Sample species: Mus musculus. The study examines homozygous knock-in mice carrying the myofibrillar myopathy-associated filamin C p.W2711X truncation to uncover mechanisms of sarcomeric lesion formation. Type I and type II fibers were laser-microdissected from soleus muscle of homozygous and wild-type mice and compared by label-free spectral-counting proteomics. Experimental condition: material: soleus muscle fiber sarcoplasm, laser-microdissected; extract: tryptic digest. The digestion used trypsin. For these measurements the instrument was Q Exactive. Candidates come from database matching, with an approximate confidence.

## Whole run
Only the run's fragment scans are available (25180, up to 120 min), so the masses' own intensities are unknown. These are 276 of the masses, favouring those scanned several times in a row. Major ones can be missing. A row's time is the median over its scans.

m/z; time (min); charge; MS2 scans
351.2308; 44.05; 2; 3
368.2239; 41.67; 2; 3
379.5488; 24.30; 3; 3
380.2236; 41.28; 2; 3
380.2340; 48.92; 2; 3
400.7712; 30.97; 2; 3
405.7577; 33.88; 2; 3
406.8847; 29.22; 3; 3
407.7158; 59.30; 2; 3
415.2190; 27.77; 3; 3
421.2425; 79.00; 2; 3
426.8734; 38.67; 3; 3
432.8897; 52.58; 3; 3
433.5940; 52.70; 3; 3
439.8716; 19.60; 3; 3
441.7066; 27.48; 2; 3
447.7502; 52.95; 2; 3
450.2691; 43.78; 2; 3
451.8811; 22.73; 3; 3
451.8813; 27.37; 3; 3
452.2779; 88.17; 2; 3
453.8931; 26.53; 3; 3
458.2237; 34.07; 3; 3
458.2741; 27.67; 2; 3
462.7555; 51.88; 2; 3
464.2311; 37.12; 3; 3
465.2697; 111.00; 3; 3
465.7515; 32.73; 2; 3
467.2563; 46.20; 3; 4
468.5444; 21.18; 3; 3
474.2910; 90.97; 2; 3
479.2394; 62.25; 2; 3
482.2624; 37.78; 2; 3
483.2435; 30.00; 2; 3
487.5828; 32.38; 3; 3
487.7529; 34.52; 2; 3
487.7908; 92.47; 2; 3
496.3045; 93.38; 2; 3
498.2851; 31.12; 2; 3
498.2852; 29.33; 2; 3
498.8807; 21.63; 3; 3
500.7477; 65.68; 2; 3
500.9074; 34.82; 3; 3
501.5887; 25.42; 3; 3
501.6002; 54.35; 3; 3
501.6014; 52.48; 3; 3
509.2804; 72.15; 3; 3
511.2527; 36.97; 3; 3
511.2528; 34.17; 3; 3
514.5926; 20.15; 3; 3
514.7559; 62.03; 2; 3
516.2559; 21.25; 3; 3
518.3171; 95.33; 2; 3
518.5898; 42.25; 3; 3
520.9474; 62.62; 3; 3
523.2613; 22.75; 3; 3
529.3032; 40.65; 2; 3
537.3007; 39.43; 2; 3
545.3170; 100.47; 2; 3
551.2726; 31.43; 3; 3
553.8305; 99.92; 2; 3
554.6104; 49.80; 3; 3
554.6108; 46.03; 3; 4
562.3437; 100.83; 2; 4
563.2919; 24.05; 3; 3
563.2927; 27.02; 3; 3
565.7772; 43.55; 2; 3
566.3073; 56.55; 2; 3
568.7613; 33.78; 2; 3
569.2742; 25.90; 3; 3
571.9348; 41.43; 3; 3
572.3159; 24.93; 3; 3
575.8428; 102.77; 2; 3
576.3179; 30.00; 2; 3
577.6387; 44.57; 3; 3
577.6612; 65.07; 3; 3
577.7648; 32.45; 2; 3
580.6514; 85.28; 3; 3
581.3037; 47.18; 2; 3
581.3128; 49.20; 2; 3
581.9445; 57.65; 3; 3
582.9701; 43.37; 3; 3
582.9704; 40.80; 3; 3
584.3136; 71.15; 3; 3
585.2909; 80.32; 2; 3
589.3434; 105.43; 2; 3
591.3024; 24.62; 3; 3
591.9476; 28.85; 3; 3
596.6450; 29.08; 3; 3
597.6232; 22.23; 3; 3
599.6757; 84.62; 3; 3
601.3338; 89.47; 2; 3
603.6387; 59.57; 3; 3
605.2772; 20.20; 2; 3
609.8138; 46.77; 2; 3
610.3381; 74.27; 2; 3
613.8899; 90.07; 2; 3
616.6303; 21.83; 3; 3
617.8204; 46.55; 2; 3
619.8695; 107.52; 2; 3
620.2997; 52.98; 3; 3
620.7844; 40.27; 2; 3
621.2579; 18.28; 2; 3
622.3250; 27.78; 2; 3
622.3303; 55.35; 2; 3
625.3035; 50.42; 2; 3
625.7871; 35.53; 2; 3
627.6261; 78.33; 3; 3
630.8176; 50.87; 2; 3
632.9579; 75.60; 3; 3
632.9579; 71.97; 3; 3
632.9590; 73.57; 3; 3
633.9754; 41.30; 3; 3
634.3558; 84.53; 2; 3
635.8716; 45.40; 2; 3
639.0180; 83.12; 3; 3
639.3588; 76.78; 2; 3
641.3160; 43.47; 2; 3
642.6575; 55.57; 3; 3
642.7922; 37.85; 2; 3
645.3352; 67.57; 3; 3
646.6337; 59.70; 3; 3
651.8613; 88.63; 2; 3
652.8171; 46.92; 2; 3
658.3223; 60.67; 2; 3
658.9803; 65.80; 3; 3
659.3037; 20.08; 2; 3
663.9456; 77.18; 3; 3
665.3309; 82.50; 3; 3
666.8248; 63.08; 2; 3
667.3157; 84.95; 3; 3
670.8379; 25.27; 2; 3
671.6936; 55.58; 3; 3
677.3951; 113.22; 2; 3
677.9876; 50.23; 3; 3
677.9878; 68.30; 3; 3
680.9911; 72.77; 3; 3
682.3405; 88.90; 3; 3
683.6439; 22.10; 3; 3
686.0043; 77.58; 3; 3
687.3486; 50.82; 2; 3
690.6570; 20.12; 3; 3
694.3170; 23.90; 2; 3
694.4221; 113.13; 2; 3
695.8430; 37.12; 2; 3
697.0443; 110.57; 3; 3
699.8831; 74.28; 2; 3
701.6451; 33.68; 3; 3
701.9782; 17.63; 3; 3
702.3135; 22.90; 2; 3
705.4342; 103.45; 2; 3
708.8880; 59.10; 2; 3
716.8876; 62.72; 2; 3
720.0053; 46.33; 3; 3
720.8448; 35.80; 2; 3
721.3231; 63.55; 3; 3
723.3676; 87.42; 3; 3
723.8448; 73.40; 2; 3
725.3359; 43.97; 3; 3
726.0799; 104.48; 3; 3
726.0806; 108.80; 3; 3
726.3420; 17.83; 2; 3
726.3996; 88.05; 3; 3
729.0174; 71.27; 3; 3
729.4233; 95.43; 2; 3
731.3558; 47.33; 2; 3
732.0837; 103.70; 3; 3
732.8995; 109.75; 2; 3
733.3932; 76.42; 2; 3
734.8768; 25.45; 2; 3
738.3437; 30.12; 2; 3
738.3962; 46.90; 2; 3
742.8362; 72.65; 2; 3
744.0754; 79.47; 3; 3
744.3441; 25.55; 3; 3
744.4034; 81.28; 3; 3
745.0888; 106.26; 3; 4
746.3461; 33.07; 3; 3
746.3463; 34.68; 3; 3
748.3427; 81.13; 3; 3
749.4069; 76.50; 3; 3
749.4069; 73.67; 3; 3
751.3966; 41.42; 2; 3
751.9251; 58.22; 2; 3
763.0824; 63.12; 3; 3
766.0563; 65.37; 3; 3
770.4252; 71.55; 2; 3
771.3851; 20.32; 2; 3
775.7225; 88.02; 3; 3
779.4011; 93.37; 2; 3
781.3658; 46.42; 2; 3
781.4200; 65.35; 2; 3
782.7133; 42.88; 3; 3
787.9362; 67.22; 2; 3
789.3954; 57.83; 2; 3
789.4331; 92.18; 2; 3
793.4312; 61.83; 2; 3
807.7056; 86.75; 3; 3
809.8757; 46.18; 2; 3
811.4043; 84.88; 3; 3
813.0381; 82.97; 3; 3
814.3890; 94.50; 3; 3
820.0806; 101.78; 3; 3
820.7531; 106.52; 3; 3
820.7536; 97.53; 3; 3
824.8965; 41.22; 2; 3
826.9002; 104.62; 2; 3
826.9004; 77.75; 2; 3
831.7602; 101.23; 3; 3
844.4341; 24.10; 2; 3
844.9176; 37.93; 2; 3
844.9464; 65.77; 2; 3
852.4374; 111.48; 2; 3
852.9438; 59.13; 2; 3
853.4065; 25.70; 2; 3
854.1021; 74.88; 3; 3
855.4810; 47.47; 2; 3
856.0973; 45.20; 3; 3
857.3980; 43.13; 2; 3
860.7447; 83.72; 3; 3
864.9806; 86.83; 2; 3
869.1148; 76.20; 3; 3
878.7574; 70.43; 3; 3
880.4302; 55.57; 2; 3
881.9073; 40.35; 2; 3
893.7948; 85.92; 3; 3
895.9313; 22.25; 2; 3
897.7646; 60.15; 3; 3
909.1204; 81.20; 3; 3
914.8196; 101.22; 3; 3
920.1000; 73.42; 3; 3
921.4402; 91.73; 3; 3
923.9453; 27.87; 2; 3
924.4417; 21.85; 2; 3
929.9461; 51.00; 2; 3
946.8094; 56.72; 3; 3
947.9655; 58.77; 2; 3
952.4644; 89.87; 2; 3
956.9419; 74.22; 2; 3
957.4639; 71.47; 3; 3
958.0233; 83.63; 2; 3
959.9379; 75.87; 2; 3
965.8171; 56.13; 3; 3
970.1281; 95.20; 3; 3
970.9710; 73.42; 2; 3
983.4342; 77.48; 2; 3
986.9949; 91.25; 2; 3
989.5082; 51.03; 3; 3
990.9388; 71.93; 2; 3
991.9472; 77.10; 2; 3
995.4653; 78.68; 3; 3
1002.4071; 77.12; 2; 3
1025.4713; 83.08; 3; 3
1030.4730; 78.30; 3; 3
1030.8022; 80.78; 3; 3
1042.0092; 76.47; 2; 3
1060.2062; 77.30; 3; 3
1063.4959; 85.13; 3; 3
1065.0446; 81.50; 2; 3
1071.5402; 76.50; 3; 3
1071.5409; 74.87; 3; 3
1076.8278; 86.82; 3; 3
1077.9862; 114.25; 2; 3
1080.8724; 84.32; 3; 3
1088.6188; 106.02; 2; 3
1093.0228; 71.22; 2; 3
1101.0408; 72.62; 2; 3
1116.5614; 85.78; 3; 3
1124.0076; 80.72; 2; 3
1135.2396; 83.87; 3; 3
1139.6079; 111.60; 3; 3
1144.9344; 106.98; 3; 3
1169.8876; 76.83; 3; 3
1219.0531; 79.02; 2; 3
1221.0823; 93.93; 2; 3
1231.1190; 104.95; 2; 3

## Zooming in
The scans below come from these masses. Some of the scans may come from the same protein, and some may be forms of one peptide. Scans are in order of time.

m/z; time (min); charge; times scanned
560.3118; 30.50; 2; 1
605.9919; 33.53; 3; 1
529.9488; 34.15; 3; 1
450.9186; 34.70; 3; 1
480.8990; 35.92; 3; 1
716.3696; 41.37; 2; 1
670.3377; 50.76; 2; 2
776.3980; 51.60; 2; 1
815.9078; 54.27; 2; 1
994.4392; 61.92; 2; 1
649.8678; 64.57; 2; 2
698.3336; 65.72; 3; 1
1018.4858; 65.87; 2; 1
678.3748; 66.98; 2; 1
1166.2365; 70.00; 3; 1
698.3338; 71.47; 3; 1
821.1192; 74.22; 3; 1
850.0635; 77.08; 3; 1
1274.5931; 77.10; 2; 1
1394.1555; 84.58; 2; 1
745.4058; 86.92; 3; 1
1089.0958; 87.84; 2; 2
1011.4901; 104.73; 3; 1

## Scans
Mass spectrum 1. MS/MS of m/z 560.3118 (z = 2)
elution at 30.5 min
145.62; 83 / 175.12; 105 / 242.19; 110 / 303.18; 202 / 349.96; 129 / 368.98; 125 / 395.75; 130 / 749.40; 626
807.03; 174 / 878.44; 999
Marked peaks: {"y1": 175.12, "b2": 242.19, "y2": 303.18, "y6": 749.40, "y7": 878.44}
Peptide: LKEFLGEQR, 99%
From: Striated muscle-specific serine/threonine-protein kinase (Speg, Q62407)

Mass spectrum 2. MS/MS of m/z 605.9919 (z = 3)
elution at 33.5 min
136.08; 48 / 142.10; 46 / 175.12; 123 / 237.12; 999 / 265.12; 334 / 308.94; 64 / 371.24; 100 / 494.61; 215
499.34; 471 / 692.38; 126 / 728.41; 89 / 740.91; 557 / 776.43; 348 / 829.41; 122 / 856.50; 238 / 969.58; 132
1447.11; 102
Marked peaks: {"immonium Y": 136.08, "y1": 175.12, "a2": 237.12, "b2": 265.12, "y3": 371.24, "y4": 499.34, "y12++": 692.38, "y6": 728.41, "y13++": 740.91, "y14++": 776.43, "y7": 856.50, "y8": 969.58}
Peptide: TYAPEGEVLKNDKPVR, 99%
From: Sarcoplasmic/endoplasmic reticulum calcium ATPase 1 (Atp2a1, Q8R429)

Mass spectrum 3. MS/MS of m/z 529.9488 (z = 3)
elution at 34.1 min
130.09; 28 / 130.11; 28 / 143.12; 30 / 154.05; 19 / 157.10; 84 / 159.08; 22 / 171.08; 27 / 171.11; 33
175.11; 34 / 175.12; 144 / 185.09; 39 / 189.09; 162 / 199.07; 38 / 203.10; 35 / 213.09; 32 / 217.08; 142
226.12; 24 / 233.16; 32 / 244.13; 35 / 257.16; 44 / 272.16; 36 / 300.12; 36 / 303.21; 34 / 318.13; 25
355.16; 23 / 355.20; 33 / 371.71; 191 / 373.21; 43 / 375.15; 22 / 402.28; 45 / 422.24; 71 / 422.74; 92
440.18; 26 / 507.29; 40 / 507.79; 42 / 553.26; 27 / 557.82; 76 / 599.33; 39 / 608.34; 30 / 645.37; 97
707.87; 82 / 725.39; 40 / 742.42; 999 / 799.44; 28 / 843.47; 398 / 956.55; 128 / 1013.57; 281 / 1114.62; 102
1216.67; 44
Marked peaks: {"int. GL-CO": 143.12, "b2": 157.10, "int. TG": 159.08, "int. GL": 171.11, "int. TT-CO": 175.11, "y1": 175.12, "int. PD-CO": 185.09, "int. SE-CO": 189.09, "int. SE-H2O": 199.07, "int. TT": 203.10, "int. PD": 213.09, "int. SE": 217.08, "b3-H2O": 226.12, "b3": 244.13, "y4-NH3++": 257.16, "int. TGL": 272.16, "int. SET-H2O": 300.12, "y2": 303.21, "int. SET": 318.13, "b4-H2O": 355.16, "y6++": 371.71, "int. TTGL": 373.21, "y3": 402.28, "y7++": 422.24, "y9++": 507.29, "y9++ iso1": 507.79, "y10++": 557.82, "y11-H2O++": 599.33, "y11++": 608.34, "y5": 645.37, "y6-NH3": 725.39, "y6": 742.42, "y7": 843.47, "y8": 956.55, "y9": 1013.57, "y10": 1114.62}
Peptide: GVSETTGLTPDQVKR, 99%
From: Sarcoplasmic/endoplasmic reticulum calcium ATPase 1 (Atp2a1, Q8R429)

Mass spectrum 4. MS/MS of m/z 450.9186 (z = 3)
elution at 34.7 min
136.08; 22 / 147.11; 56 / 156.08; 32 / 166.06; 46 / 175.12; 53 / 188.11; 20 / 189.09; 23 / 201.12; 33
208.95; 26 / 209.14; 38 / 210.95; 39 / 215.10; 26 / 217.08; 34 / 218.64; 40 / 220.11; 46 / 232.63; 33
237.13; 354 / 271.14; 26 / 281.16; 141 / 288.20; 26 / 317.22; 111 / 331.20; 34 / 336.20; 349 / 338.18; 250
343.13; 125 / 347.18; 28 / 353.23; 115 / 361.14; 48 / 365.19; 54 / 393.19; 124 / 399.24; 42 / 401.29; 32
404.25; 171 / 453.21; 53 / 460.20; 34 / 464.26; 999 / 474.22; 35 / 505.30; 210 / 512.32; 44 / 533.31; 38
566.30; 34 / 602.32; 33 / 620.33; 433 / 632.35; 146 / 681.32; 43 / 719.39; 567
Marked peaks: {"y1": 147.11, "int. TS": 189.09, "a2": 209.14, "int. VD": 215.10, "int. DT": 217.08, "b4++": 232.63, "b2": 237.13, "b5++": 281.16, "y3": 317.22, "b3": 336.20, "int. DTSG": 361.14, "int. HVQ": 365.19, "y4": 404.25, "b4": 464.26, "y5": 505.30, "y6-H2O": 602.32, "y6": 620.33, "b6": 632.35, "y7": 719.39}
Peptide: VHVQPAVDTSGIK, 99%
From: Filamin-C (Flnc, Q8VHX6)

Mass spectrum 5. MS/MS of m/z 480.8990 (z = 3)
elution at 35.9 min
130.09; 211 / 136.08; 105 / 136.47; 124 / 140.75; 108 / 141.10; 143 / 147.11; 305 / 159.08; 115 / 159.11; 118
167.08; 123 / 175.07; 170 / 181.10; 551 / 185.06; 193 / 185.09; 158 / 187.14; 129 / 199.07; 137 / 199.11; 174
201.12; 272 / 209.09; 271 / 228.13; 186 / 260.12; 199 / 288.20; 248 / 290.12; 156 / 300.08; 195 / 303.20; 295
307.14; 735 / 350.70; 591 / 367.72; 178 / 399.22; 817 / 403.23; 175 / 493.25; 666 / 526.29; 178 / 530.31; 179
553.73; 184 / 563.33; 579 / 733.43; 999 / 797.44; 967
Marked peaks: {"y1-NH3": 130.09, "y1": 147.11, "b2": 159.08, "b3": 260.12, "y2-NH3": 290.12, "y2": 307.14, "y4": 493.25}
Peptide: TGTLTTNQMSVC(+57.02)K, 90%
From: Sarcoplasmic/endoplasmic reticulum calcium ATPase 1 (Atp2a1, Q8R429)

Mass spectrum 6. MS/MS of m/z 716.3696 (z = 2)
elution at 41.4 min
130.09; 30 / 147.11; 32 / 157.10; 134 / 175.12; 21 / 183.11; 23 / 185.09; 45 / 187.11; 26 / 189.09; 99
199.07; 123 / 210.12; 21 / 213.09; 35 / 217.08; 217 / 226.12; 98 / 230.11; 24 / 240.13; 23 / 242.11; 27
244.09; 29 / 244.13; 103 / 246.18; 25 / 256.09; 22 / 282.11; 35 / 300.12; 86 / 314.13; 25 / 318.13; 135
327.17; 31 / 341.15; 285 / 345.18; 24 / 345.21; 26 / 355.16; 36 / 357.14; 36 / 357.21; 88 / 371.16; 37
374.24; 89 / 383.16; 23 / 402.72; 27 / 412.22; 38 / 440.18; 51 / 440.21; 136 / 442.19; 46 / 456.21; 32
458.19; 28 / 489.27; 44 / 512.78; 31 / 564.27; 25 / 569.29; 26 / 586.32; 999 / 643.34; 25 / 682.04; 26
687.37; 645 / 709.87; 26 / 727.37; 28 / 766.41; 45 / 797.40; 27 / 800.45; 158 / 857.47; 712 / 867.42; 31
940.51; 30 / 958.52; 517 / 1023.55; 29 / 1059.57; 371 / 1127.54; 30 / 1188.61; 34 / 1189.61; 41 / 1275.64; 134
Against scan 3, the neutral mass is about 156.10 Da lighter. Recurring here: that scan's b2 and b3. Shifted by that mass: that scan's y2 to 147.11 (y1 here), y3 to 246.18 (y2 here), y5 to 489.27 (y4 here), y6 to 586.32 (y5 here), y7 to 687.37 (y6 here).
Marked peaks: {"y1-NH3": 130.09, "y1": 147.11, "b2": 157.10, "int. PD-CO": 185.09, "int. VS": 187.11, "int. SE-CO": 189.09, "int. SE-H2O": 199.07, "int. PD": 213.09, "int. SE": 217.08, "b3-H2O": 226.12, "int. DQ": 244.09, "b3": 244.13, "y2": 246.18, "int. SET-H2O": 300.12, "int. TPD": 314.13, "int. SET": 318.13, "int. PDQ": 341.15, "b4-H2O": 355.16, "y3-NH3": 357.21, "y3": 374.24, "int. PDQV": 440.21, "int. TPDQ": 442.19, "b5-H2O": 456.21, "y4": 489.27, "y5-NH3": 569.29, "y5": 586.32, "y6": 687.37, "b8-H2O": 727.37, "y7": 800.45, "y8": 857.47, "y9-H2O": 940.51, "y9": 958.52, "y10": 1059.57, "y11": 1188.61, "y11 iso1": 1189.61, "y12": 1275.64}
Peptide: GVSETTGLTPDQVK, 99%
From: Sarcoplasmic/endoplasmic reticulum calcium ATPase 1 (Atp2a1, Q8R429)

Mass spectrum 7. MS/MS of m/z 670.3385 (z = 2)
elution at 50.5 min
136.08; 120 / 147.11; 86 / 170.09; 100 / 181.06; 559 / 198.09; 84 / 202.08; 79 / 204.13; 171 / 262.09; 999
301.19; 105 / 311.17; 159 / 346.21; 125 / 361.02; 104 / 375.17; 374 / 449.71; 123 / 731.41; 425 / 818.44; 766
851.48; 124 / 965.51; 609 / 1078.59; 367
Marked peaks: {"y1": 147.11, "b2-CH4SO": 198.09, "y2": 204.13, "b2": 262.09, "b3-CH4SO": 311.17, "y4": 346.21, "b3": 375.17, "y8": 731.41, "y9": 818.44, "y10": 965.51, "y11": 1078.59}
Peptide: NM(+15.99)LFSGTNIAAGK, 99%
From: Sarcoplasmic/endoplasmic reticulum calcium ATPase 1 (Atp2a1, Q8R429) (or a close relative)

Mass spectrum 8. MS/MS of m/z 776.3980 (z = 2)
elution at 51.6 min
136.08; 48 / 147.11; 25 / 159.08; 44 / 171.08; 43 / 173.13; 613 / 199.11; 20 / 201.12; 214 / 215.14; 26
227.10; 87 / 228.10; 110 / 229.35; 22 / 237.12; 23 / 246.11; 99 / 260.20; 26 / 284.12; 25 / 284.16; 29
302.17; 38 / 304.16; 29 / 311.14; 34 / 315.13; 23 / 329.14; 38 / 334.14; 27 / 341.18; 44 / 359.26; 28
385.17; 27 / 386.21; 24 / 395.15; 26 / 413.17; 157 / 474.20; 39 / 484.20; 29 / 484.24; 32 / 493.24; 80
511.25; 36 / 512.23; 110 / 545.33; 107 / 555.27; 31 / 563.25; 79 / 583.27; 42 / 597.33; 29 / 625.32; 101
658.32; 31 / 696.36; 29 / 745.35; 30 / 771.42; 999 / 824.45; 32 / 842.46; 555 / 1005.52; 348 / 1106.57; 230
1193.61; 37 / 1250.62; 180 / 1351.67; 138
Marked peaks: {"immonium Y": 136.08, "y1": 147.11, "int. TG": 159.08, "a2": 173.13, "int. PE-CO": 199.11, "b2": 201.12, "int. IT": 215.14, "int. PE": 227.10, "int. TGS-H2O": 228.10, "int. TGS": 246.11, "y2": 260.20, "int. PEG": 284.12, "b3-H2O": 284.16, "b3": 302.17, "b4-H2O": 341.18, "y3": 359.26, "y7++": 386.21, "int. PEGE": 413.17, "int. PEGEV": 512.23, "y5": 545.33, "int. PEGEVL": 625.32, "y7": 771.42, "y8-H2O": 824.45, "y8": 842.46, "y9": 1005.52, "y10": 1106.57, "y11": 1193.61, "y12": 1250.62, "y13": 1351.67}
Peptide: SITGSTYAPEGEVLK, 99%
From: Sarcoplasmic/endoplasmic reticulum calcium ATPase 1 (Atp2a1, Q8R429)

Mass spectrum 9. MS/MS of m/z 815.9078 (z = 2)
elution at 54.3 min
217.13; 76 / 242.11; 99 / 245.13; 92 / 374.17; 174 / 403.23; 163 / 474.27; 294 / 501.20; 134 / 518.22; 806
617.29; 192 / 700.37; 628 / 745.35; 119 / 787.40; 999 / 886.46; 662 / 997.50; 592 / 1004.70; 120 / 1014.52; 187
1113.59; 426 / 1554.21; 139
Marked peaks: {"int. PF-CO": 217.13, "b2": 242.11, "int. PF": 245.13, "int. PFE": 374.17, "y4": 403.23, "y5": 474.27, "b4": 518.22, "b5": 617.29, "y7": 700.37, "b6": 745.35, "y8": 787.40, "y9": 886.46, "y10-NH3": 997.50, "y10": 1014.52, "y11": 1113.59}
Peptide: (+57.02)-SPFEVQVSPEAGAQK, 70% / something unlisted, 30%
From: Filamin-C (Flnc, Q8VHX6), if the peptide is right

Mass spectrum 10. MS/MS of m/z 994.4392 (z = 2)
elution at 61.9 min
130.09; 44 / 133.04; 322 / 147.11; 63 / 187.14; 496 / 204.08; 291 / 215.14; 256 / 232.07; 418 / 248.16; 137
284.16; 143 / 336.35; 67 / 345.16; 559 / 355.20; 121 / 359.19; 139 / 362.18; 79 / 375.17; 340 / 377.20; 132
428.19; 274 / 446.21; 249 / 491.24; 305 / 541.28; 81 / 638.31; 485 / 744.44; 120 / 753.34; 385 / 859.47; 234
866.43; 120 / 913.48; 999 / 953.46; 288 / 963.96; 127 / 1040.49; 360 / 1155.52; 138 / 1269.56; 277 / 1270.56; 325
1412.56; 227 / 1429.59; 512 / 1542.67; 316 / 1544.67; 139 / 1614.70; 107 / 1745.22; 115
Marked peaks: {"y1-NH3": 130.09, "immonium C(cam)": 133.04, "y1": 147.11, "a2": 187.14, "int. C(+57.02)A-CO": 204.08, "b2": 215.14, "int. C(+57.02)A": 232.07, "y2": 248.16, "int. IC(+57.02)A": 345.16, "y3-H2O": 359.19, "b3": 375.17, "y3": 377.20, "b4-H2O": 428.19, "b4": 446.21, "y4": 491.24, "b5-H2O": 541.28, "y5": 638.31, "y6": 753.34, "y7": 866.43, "y8": 953.46, "y9": 1040.49, "y10": 1155.52, "y11": 1269.56, "y11 iso1": 1270.56, "y12-NH3": 1412.56, "y12": 1429.59, "y13": 1542.67}
Peptide: TIC(+57.02)ALC(+57.02)NDSSLDFNETK, 99%
From: Sarcoplasmic/endoplasmic reticulum calcium ATPase 1 (Atp2a1, Q8R429)

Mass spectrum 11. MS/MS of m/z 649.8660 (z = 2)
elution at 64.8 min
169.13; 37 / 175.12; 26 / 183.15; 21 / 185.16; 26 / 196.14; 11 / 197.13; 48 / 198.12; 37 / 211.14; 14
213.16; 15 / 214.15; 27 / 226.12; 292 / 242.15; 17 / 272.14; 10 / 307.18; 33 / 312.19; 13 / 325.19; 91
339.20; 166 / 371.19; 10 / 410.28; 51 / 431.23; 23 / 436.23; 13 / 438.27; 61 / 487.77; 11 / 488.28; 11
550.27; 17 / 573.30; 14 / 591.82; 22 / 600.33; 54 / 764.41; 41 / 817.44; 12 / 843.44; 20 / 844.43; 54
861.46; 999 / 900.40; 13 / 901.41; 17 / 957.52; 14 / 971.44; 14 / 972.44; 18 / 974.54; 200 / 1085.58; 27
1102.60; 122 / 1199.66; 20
Marked peaks: {"a2": 169.13, "y1": 175.12, "int. LP-CO": 183.15, "b2": 197.13, "int. PQ-CO": 198.12, "int. LP": 211.14, "int. QL-CO": 214.15, "int. PQ": 226.12, "int. QL": 242.15, "y2-NH3": 272.14, "b3-H2O": 307.18, "int. PIT": 312.19, "b3": 325.19, "int. PQL": 339.20, "a4": 410.28, "y7++": 431.23, "y3": 436.23, "b4": 438.27, "y8++": 487.77, "y8++ iso1": 488.28, "y4": 550.27, "int. PITNF": 573.30, "y10-NH3++": 591.82, "y10++": 600.33, "y6": 764.41, "y7-H2O": 843.44, "y7-NH3": 844.43, "y7": 861.46, "y8-NH3": 957.52, "y8": 974.54, "y9-NH3": 1085.58, "y9": 1102.60, "y10": 1199.66}
Peptide: VPQLPITNFNR, 99%
From: Filamin-C (Flnc, Q8VHX6)

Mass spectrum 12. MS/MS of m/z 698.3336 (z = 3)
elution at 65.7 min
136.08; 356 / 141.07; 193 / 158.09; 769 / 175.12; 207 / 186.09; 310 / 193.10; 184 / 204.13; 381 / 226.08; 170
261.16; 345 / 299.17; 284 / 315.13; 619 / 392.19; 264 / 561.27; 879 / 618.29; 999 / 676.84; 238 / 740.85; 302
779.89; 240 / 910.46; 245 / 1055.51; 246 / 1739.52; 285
Marked peaks: {"immonium Y": 136.08, "a2": 158.09, "b2": 186.09, "y1": 204.13, "y2": 261.16, "int. NAI": 299.17, "b3": 315.13, "y3": 392.19, "y5": 618.29, "y12++": 740.85}
Peptide: NAENAIEALKEYEPEMGK(+57.02), 20% / NAENAIEALKEYEPEM(+57.02)GK, 5% / something unlisted, 75%
From: Sarcoplasmic/endoplasmic reticulum calcium ATPase 1 (Atp2a1, Q8R429) (or a close relative), if the peptide is right

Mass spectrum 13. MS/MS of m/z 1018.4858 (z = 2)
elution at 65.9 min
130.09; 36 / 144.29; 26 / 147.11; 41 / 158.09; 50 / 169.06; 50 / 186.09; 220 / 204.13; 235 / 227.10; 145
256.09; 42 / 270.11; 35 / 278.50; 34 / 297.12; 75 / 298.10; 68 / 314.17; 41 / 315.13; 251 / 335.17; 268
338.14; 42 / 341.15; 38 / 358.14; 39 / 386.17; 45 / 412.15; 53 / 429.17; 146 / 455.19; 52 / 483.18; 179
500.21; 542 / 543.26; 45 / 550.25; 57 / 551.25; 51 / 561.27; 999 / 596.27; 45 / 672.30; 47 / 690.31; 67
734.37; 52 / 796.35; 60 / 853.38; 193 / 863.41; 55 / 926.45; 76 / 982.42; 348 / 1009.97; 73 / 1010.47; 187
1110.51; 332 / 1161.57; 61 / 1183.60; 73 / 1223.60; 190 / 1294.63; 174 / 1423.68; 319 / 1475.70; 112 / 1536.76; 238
Marked peaks: {"y1-NH3": 130.09, "y1": 147.11, "a2": 158.09, "b2-NH3": 169.06, "b2": 186.09, "y2": 204.13, "int. EP": 227.10, "b3-H2O": 297.12, "b3-NH3": 298.10, "int. AIE": 314.17, "b3": 315.13, "y3": 335.17, "int. PEM": 358.14, "int. AENA": 386.17, "b4-NH3": 412.15, "b4": 429.17, "b5-NH3": 483.18, "b5": 500.21, "y5-H2O": 543.26, "int. KEYE": 550.25, "y5": 561.27, "b6-NH3": 596.27, "y6-H2O": 672.30, "y6": 690.31, "b8-NH3": 796.35, "y7": 853.38, "b9": 926.45, "y8": 982.42, "parent-NH3++": 1009.97, "y9": 1110.51, "b11": 1183.60, "y10": 1223.60, "y11": 1294.63, "y12": 1423.68, "b13": 1475.70, "y13": 1536.76}
Peptide: NAENAIEALKEYEPEMGK, 99%
From: Sarcoplasmic/endoplasmic reticulum calcium ATPase 1 (Atp2a1, Q8R429) (or a close relative)

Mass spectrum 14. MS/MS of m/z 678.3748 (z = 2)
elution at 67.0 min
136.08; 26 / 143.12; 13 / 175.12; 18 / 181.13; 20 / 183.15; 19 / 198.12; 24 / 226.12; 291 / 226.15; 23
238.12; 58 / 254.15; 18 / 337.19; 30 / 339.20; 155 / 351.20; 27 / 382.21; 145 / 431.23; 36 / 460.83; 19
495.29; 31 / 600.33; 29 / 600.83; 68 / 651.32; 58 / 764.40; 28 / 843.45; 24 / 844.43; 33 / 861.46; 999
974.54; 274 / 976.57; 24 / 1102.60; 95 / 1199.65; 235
Against scan 11, the neutral mass is about 57.02 Da heavier. Recurring here: that scan's y1, y6, y7, y7++, y8, y9, y10 and y10++. Shifted by that mass: scan 11's b2 to 254.15, b3 to 382.21, b4 to 495.29.
Marked peaks: {"y1": 175.12, "int. PQ-CO": 198.12, "int. PQ": 226.12, "a2": 226.15, "b2": 254.15, "int. PQL": 339.20, "b3": 382.21, "y7++": 431.23, "b4": 495.29, "y10++": 600.33, "y5": 651.32, "y6": 764.40, "y7-H2O": 843.45, "y7-NH3": 844.43, "y7": 861.46, "y8": 974.54, "y9": 1102.60, "y10": 1199.65}
Peptide: (+57.02)-VPQLPITNFNR, 90%
From: Filamin-C (Flnc, Q8VHX6)

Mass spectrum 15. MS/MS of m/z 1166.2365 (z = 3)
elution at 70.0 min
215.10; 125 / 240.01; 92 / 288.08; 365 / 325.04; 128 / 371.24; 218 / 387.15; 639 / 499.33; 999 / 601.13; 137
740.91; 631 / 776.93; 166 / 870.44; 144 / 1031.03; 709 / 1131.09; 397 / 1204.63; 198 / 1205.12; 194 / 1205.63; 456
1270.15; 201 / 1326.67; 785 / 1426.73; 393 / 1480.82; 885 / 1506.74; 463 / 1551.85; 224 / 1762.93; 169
Against scan 2, this peptide measures about 1680.73 Da heavier. Recurring here: that scan's y3, y4 and y13++.
Marked peaks: {"b2": 215.10, "int. DGD": 288.08, "y3": 371.24, "b4": 387.15, "y4": 499.33, "y13++": 740.91, "y19++": 1031.03, "y21++": 1131.09, "y22++": 1204.63, "y13": 1480.82, "y14": 1551.85}
Peptide: VDGDVC(+57.02)SLNEFSITGSTYAPEGEVLKNDKPVR, 90%
From: Sarcoplasmic/endoplasmic reticulum calcium ATPase 1 (Atp2a1, Q8R429)

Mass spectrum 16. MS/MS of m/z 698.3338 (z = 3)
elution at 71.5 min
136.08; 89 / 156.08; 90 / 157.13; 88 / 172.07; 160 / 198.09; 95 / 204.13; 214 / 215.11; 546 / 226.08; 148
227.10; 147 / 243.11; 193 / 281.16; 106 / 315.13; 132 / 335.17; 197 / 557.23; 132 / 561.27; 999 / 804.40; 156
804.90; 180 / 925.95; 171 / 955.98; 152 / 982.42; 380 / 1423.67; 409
Compared with scan 13, the neutral mass is about 57.02 Da heavier. Recurring here: scan 13's y2, y3, y5, y8 and y12. Shifted by that mass: scan 13's b2 to 243.11, b5 to 557.23.
Marked peaks: {"immonium Y": 136.08, "b1": 172.07, "y2": 204.13, "a2": 215.11, "b2-NH3": 226.08, "int. EP": 227.10, "b2": 243.11, "int. AEN": 315.13, "y3": 335.17, "b5": 557.23, "y5": 561.27, "y14++": 804.40, "y14++ iso1": 804.90, "y16++": 925.95, "y8": 982.42, "y12": 1423.67}
Peptide: (+57.02)-NAENAIEALKEYEPEMGK, 85% / something unlisted, 15%
From: Sarcoplasmic/endoplasmic reticulum calcium ATPase 1 (Atp2a1, Q8R429) (or a close relative)

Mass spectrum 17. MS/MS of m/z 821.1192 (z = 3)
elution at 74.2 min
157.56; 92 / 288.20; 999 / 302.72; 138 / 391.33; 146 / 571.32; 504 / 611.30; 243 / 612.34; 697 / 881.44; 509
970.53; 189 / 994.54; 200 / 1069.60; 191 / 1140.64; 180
Marked peaks: {"y2": 288.20, "y5": 571.32, "int. PGDIVE": 611.30, "b5": 612.34, "b8": 881.44, "y9": 970.53, "b9": 994.54, "y10": 1069.60, "y11": 1140.64}
Peptide: (+57.02)-ARDIVPGDIVEVAVGDKVPADIR, 20% / (+57.02)-ARDIVPGDIVEVAVGDKVPADLR, 20% / something unlisted, 60%
From: Sarcoplasmic/endoplasmic reticulum calcium ATPase 1 (Atp2a1, Q8R429) (or a close relative), if the peptide is right

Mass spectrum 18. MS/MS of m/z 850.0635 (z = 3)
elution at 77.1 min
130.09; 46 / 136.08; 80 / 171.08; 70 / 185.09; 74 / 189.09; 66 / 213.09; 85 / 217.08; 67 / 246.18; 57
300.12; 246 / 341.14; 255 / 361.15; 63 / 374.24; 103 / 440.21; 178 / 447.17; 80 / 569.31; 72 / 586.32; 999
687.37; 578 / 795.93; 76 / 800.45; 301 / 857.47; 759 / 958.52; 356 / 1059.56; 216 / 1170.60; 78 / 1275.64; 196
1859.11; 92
Compared with scan 6, the neutral mass is about 1116.44 Da heavier. Recurring here: that scan's y3, y5, y6, y7, y8, y9, y10 and y12.
Marked peaks: {"y1-NH3": 130.09, "immonium Y": 136.08, "b2-H2O": 171.08, "int. PD-CO": 185.09, "b2": 189.09, "int. PD": 213.09, "int. SE": 217.08, "y2": 246.18, "b3-H2O": 300.12, "int. PDQ": 341.14, "int. C(+57.02)LS": 361.15, "y3": 374.24, "int. PDQV": 440.21, "b4": 447.17, "y5": 586.32, "y6": 687.37, "y7": 800.45, "y8": 857.47, "y9": 958.52, "y10": 1059.56, "y11-H2O": 1170.60, "y12": 1275.64}
Peptide: STEEC(+57.02)LSYFGVSETTGLTPDQVK, 99%
From: Sarcoplasmic/endoplasmic reticulum calcium ATPase 1 (Atp2a1, Q8R429)

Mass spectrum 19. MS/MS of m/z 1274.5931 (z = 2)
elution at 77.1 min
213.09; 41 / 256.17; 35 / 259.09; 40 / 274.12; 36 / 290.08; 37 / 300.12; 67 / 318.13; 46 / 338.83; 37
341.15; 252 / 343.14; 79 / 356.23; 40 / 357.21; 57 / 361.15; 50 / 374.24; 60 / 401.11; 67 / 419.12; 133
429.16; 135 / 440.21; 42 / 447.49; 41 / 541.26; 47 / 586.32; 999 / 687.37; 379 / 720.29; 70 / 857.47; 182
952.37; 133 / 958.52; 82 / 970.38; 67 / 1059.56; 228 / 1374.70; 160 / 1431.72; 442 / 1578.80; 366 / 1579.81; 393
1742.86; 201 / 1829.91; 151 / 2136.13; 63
Same neutral mass as scan 18, in a different charge state and at about the same time. Recurring here: scan 18's y3, y5, y6, y8, y9 and y10.
Marked peaks: {"int. PD": 213.09, "int. EE": 259.09, "int. C(+57.02)L": 274.12, "int. EC(+57.02)": 290.08, "b3-H2O": 300.12, "b3": 318.13, "int. PDQ": 341.15, "int. C(+57.02)LS-H2O": 343.14, "y3-H2O": 356.23, "y3-NH3": 357.21, "int. C(+57.02)LS": 361.15, "y3": 374.24, "int. EEC(+57.02)-H2O": 401.11, "int. EEC(+57.02)": 419.12, "b4-H2O": 429.16, "int. PDQV": 440.21, "y5": 586.32, "y6": 687.37, "b6": 720.29, "y8": 857.47, "b8-H2O": 952.37, "y9": 958.52, "b8": 970.38, "y10": 1059.56, "y13": 1374.70, "y14": 1431.72, "y15": 1578.80, "y15 iso1": 1579.81}
Peptide: STEEC(+57.02)LSYFGVSETTGLTPDQVK, 99%
From: Sarcoplasmic/endoplasmic reticulum calcium ATPase 1 (Atp2a1, Q8R429)

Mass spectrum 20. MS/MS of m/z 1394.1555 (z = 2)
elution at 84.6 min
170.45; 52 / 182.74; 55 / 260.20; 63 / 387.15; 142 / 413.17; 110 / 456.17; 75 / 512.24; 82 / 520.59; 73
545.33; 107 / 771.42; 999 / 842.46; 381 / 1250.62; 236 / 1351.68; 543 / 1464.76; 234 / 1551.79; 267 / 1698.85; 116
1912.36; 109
Relative to scan 15, this peptide measures about 709.39 Da lighter. Shared peaks include that scan's b4. Shifted by that mass: scan 15's y13 to 771.42 (y7 here), y14 to 842.46 (y8 here).
Marked peaks: {"y2": 260.20, "b4": 387.15, "int. PEGE": 413.17, "int. PEGEV": 512.24, "y5": 545.33, "y7": 771.42, "y8": 842.46, "y12": 1250.62, "y13": 1351.68, "y14": 1464.76, "y15": 1551.79, "y16": 1698.85}
Peptide: VDGDVC(+57.02)SLNEFSITGSTYAPEGEVLK, 90%
From: Sarcoplasmic/endoplasmic reticulum calcium ATPase 1 (Atp2a1, Q8R429)

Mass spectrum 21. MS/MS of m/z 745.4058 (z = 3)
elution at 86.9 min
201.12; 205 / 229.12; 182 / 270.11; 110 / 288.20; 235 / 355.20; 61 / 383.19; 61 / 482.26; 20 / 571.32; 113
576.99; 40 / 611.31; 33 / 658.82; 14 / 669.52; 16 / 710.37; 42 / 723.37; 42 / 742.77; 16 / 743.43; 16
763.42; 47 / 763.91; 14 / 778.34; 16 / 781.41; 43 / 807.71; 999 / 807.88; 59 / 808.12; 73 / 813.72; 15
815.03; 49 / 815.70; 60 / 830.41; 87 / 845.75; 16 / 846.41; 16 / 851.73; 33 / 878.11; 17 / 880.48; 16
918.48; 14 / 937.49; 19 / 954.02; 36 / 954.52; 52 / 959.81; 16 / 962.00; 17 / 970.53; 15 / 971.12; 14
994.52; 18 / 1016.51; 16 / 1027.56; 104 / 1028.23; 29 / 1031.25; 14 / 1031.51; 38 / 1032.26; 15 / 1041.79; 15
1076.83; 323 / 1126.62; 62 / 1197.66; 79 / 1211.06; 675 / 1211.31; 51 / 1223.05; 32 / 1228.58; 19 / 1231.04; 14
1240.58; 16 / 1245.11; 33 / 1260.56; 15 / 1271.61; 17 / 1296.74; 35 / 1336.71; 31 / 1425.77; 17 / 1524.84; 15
Marked peaks: {"a2": 201.12, "b2": 229.12, "int. PGD": 270.11, "y2": 288.20, "int. PGDI": 383.19, "b5": 482.26, "y5": 571.32, "int. PGDIVE": 611.31, "b7": 710.37, "y18++": 954.02, "y18++ iso1": 954.52, "y8": 970.53, "y9": 1027.56, "y10": 1126.62, "y11": 1197.66, "y12": 1296.74, "y13": 1425.77, "y14": 1524.84}
Peptide: DIVPGDIVEVAVGDK(+57.02)VPADIR, 30% / DIVPGDIVEVAVGD(+57.02)KVPADIR, 20% / DIVPGDIVEVAVGD(+57.02)KVPADLR, 20% / something unlisted, 30%
From: Sarcoplasmic/endoplasmic reticulum calcium ATPase 1 (Atp2a1, Q8R429) (or a close relative), if the peptide is right

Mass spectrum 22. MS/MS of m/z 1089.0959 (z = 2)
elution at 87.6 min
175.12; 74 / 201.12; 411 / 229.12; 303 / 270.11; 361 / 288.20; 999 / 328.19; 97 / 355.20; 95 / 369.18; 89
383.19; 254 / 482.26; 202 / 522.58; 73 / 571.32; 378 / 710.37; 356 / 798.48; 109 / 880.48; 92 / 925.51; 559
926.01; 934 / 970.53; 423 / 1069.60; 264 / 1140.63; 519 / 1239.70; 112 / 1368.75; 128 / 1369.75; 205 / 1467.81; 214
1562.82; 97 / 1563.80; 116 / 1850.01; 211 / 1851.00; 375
Marked peaks: {"y1": 175.12, "a2": 201.12, "b2": 229.12, "int. PGD": 270.11, "y2": 288.20, "b3": 328.19, "int. VPGD": 369.18, "int. PGDI": 383.19, "b5": 482.26, "y5": 571.32, "b7": 710.37, "y7": 798.48, "y18++": 925.51, "y18++ iso1": 926.01, "y9": 970.53, "y10": 1069.60, "y11": 1140.63, "y12": 1239.70, "y13": 1368.75, "y13 iso1": 1369.75, "y14": 1467.81, "y18": 1850.01, "y18 iso1": 1851.00}
Peptide: DIVPGDIVEVAVGDKVPADIR, 50% / DIVPGDIVEVAVGDKVPADLR, 50%
From: Sarcoplasmic/endoplasmic reticulum calcium ATPase 1 (Atp2a1, Q8R429) (or a close relative)

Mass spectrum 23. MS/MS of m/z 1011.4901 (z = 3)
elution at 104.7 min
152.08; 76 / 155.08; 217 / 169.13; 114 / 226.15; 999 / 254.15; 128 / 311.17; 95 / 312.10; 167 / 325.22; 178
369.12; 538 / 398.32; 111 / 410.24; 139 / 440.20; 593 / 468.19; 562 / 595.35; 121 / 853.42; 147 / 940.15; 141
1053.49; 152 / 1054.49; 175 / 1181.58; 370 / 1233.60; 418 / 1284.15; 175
Marked peaks: {"int. PG": 155.08, "int. PGV": 254.15, "b3": 312.10, "b4": 369.12, "int. PGVVG": 410.24, "a5": 440.20, "b5": 468.19, "y5": 595.35, "y9": 1053.49, "y9 iso1": 1054.49, "y10": 1181.58, "y22++": 1233.60}
Peptide: C(+39.99)APGVVGPVEADIDFDIIKNDNDTFTVK, 35% / something unlisted, 65%
From: Filamin-C (Flnc, Q8VHX6), if the peptide is right

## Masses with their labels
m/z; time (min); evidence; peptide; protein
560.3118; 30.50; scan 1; LKEFLGEQR; Speg
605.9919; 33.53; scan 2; TYAPEGEVLKNDKPVR; Atp2a1
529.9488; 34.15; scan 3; GVSETTGLTPDQVKR; Atp2a1
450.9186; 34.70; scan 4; VHVQPAVDTSGIK; Flnc
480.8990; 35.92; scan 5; TGTLTTNQMSVC(+57.02)K; Atp2a1
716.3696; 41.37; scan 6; GVSETTGLTPDQVK; Atp2a1
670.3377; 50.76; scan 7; NM(+15.99)LFSGTNIAAGK; Atp2a1 (or a close relative)
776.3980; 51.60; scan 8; SITGSTYAPEGEVLK; Atp2a1
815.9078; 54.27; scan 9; (+57.02)-SPFEVQVSPEAGAQK (uncertain); Flnc, if the peptide is right
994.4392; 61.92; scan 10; TIC(+57.02)ALC(+57.02)NDSSLDFNETK; Atp2a1
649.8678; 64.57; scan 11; VPQLPITNFNR; Flnc
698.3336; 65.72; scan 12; NAENAIEALKEYEPEMGK(+57.02) (only a guess); Atp2a1 (or a close relative), if the peptide is right
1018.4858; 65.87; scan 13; NAENAIEALKEYEPEMGK; Atp2a1 (or a close relative)
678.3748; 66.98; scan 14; (+57.02)-VPQLPITNFNR; Flnc
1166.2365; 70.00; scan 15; VDGDVC(+57.02)SLNEFSITGSTYAPEGEVLKNDKPVR; Atp2a1
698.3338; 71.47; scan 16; (+57.02)-NAENAIEALKEYEPEMGK; Atp2a1 (or a close relative)
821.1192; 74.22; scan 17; (+57.02)-ARDIVPGDIVEVAVGDKVPADIR (only a guess); Atp2a1 (or a close relative), if the peptide is right
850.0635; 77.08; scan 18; STEEC(+57.02)LSYFGVSETTGLTPDQVK; Atp2a1
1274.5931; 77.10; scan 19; STEEC(+57.02)LSYFGVSETTGLTPDQVK; Atp2a1
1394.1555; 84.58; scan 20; VDGDVC(+57.02)SLNEFSITGSTYAPEGEVLK; Atp2a1
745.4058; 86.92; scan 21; DIVPGDIVEVAVGDK(+57.02)VPADIR (only a guess); Atp2a1 (or a close relative), if the peptide is right
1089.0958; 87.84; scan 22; DIVPGDIVEVAVGDKVPADIR (I or L uncertain); Atp2a1 (or a close relative)
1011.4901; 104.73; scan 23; C(+39.99)APGVVGPVEADIDFDIIKNDNDTFTVK (only a guess); Flnc, if the peptide is right

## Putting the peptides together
- Scans 2, 3, 5, 6, 7, 8, 10, 13, 15, 16, 18, 19, 20 and 22: 12 peptides of Sarcoplasmic/endoplasmic reticulum calcium ATPase 1 (Atp2a1, Q8R429). These scans cover residues 8-31, 111-128, 144-164, 206-218, 353-365, 372-403 and 415-431 of its 994 residues. 3 of the peptides could also come from a close relative. Scans 12, 17 and 21 may belong here too.
- Scans 4, 11 and 14: 2 peptides of Filamin-C (Flnc, Q8VHX6). These scans cover residues 174-184 and 1243-1255 of its 2726 residues. Scans 9 and 23 may belong here too.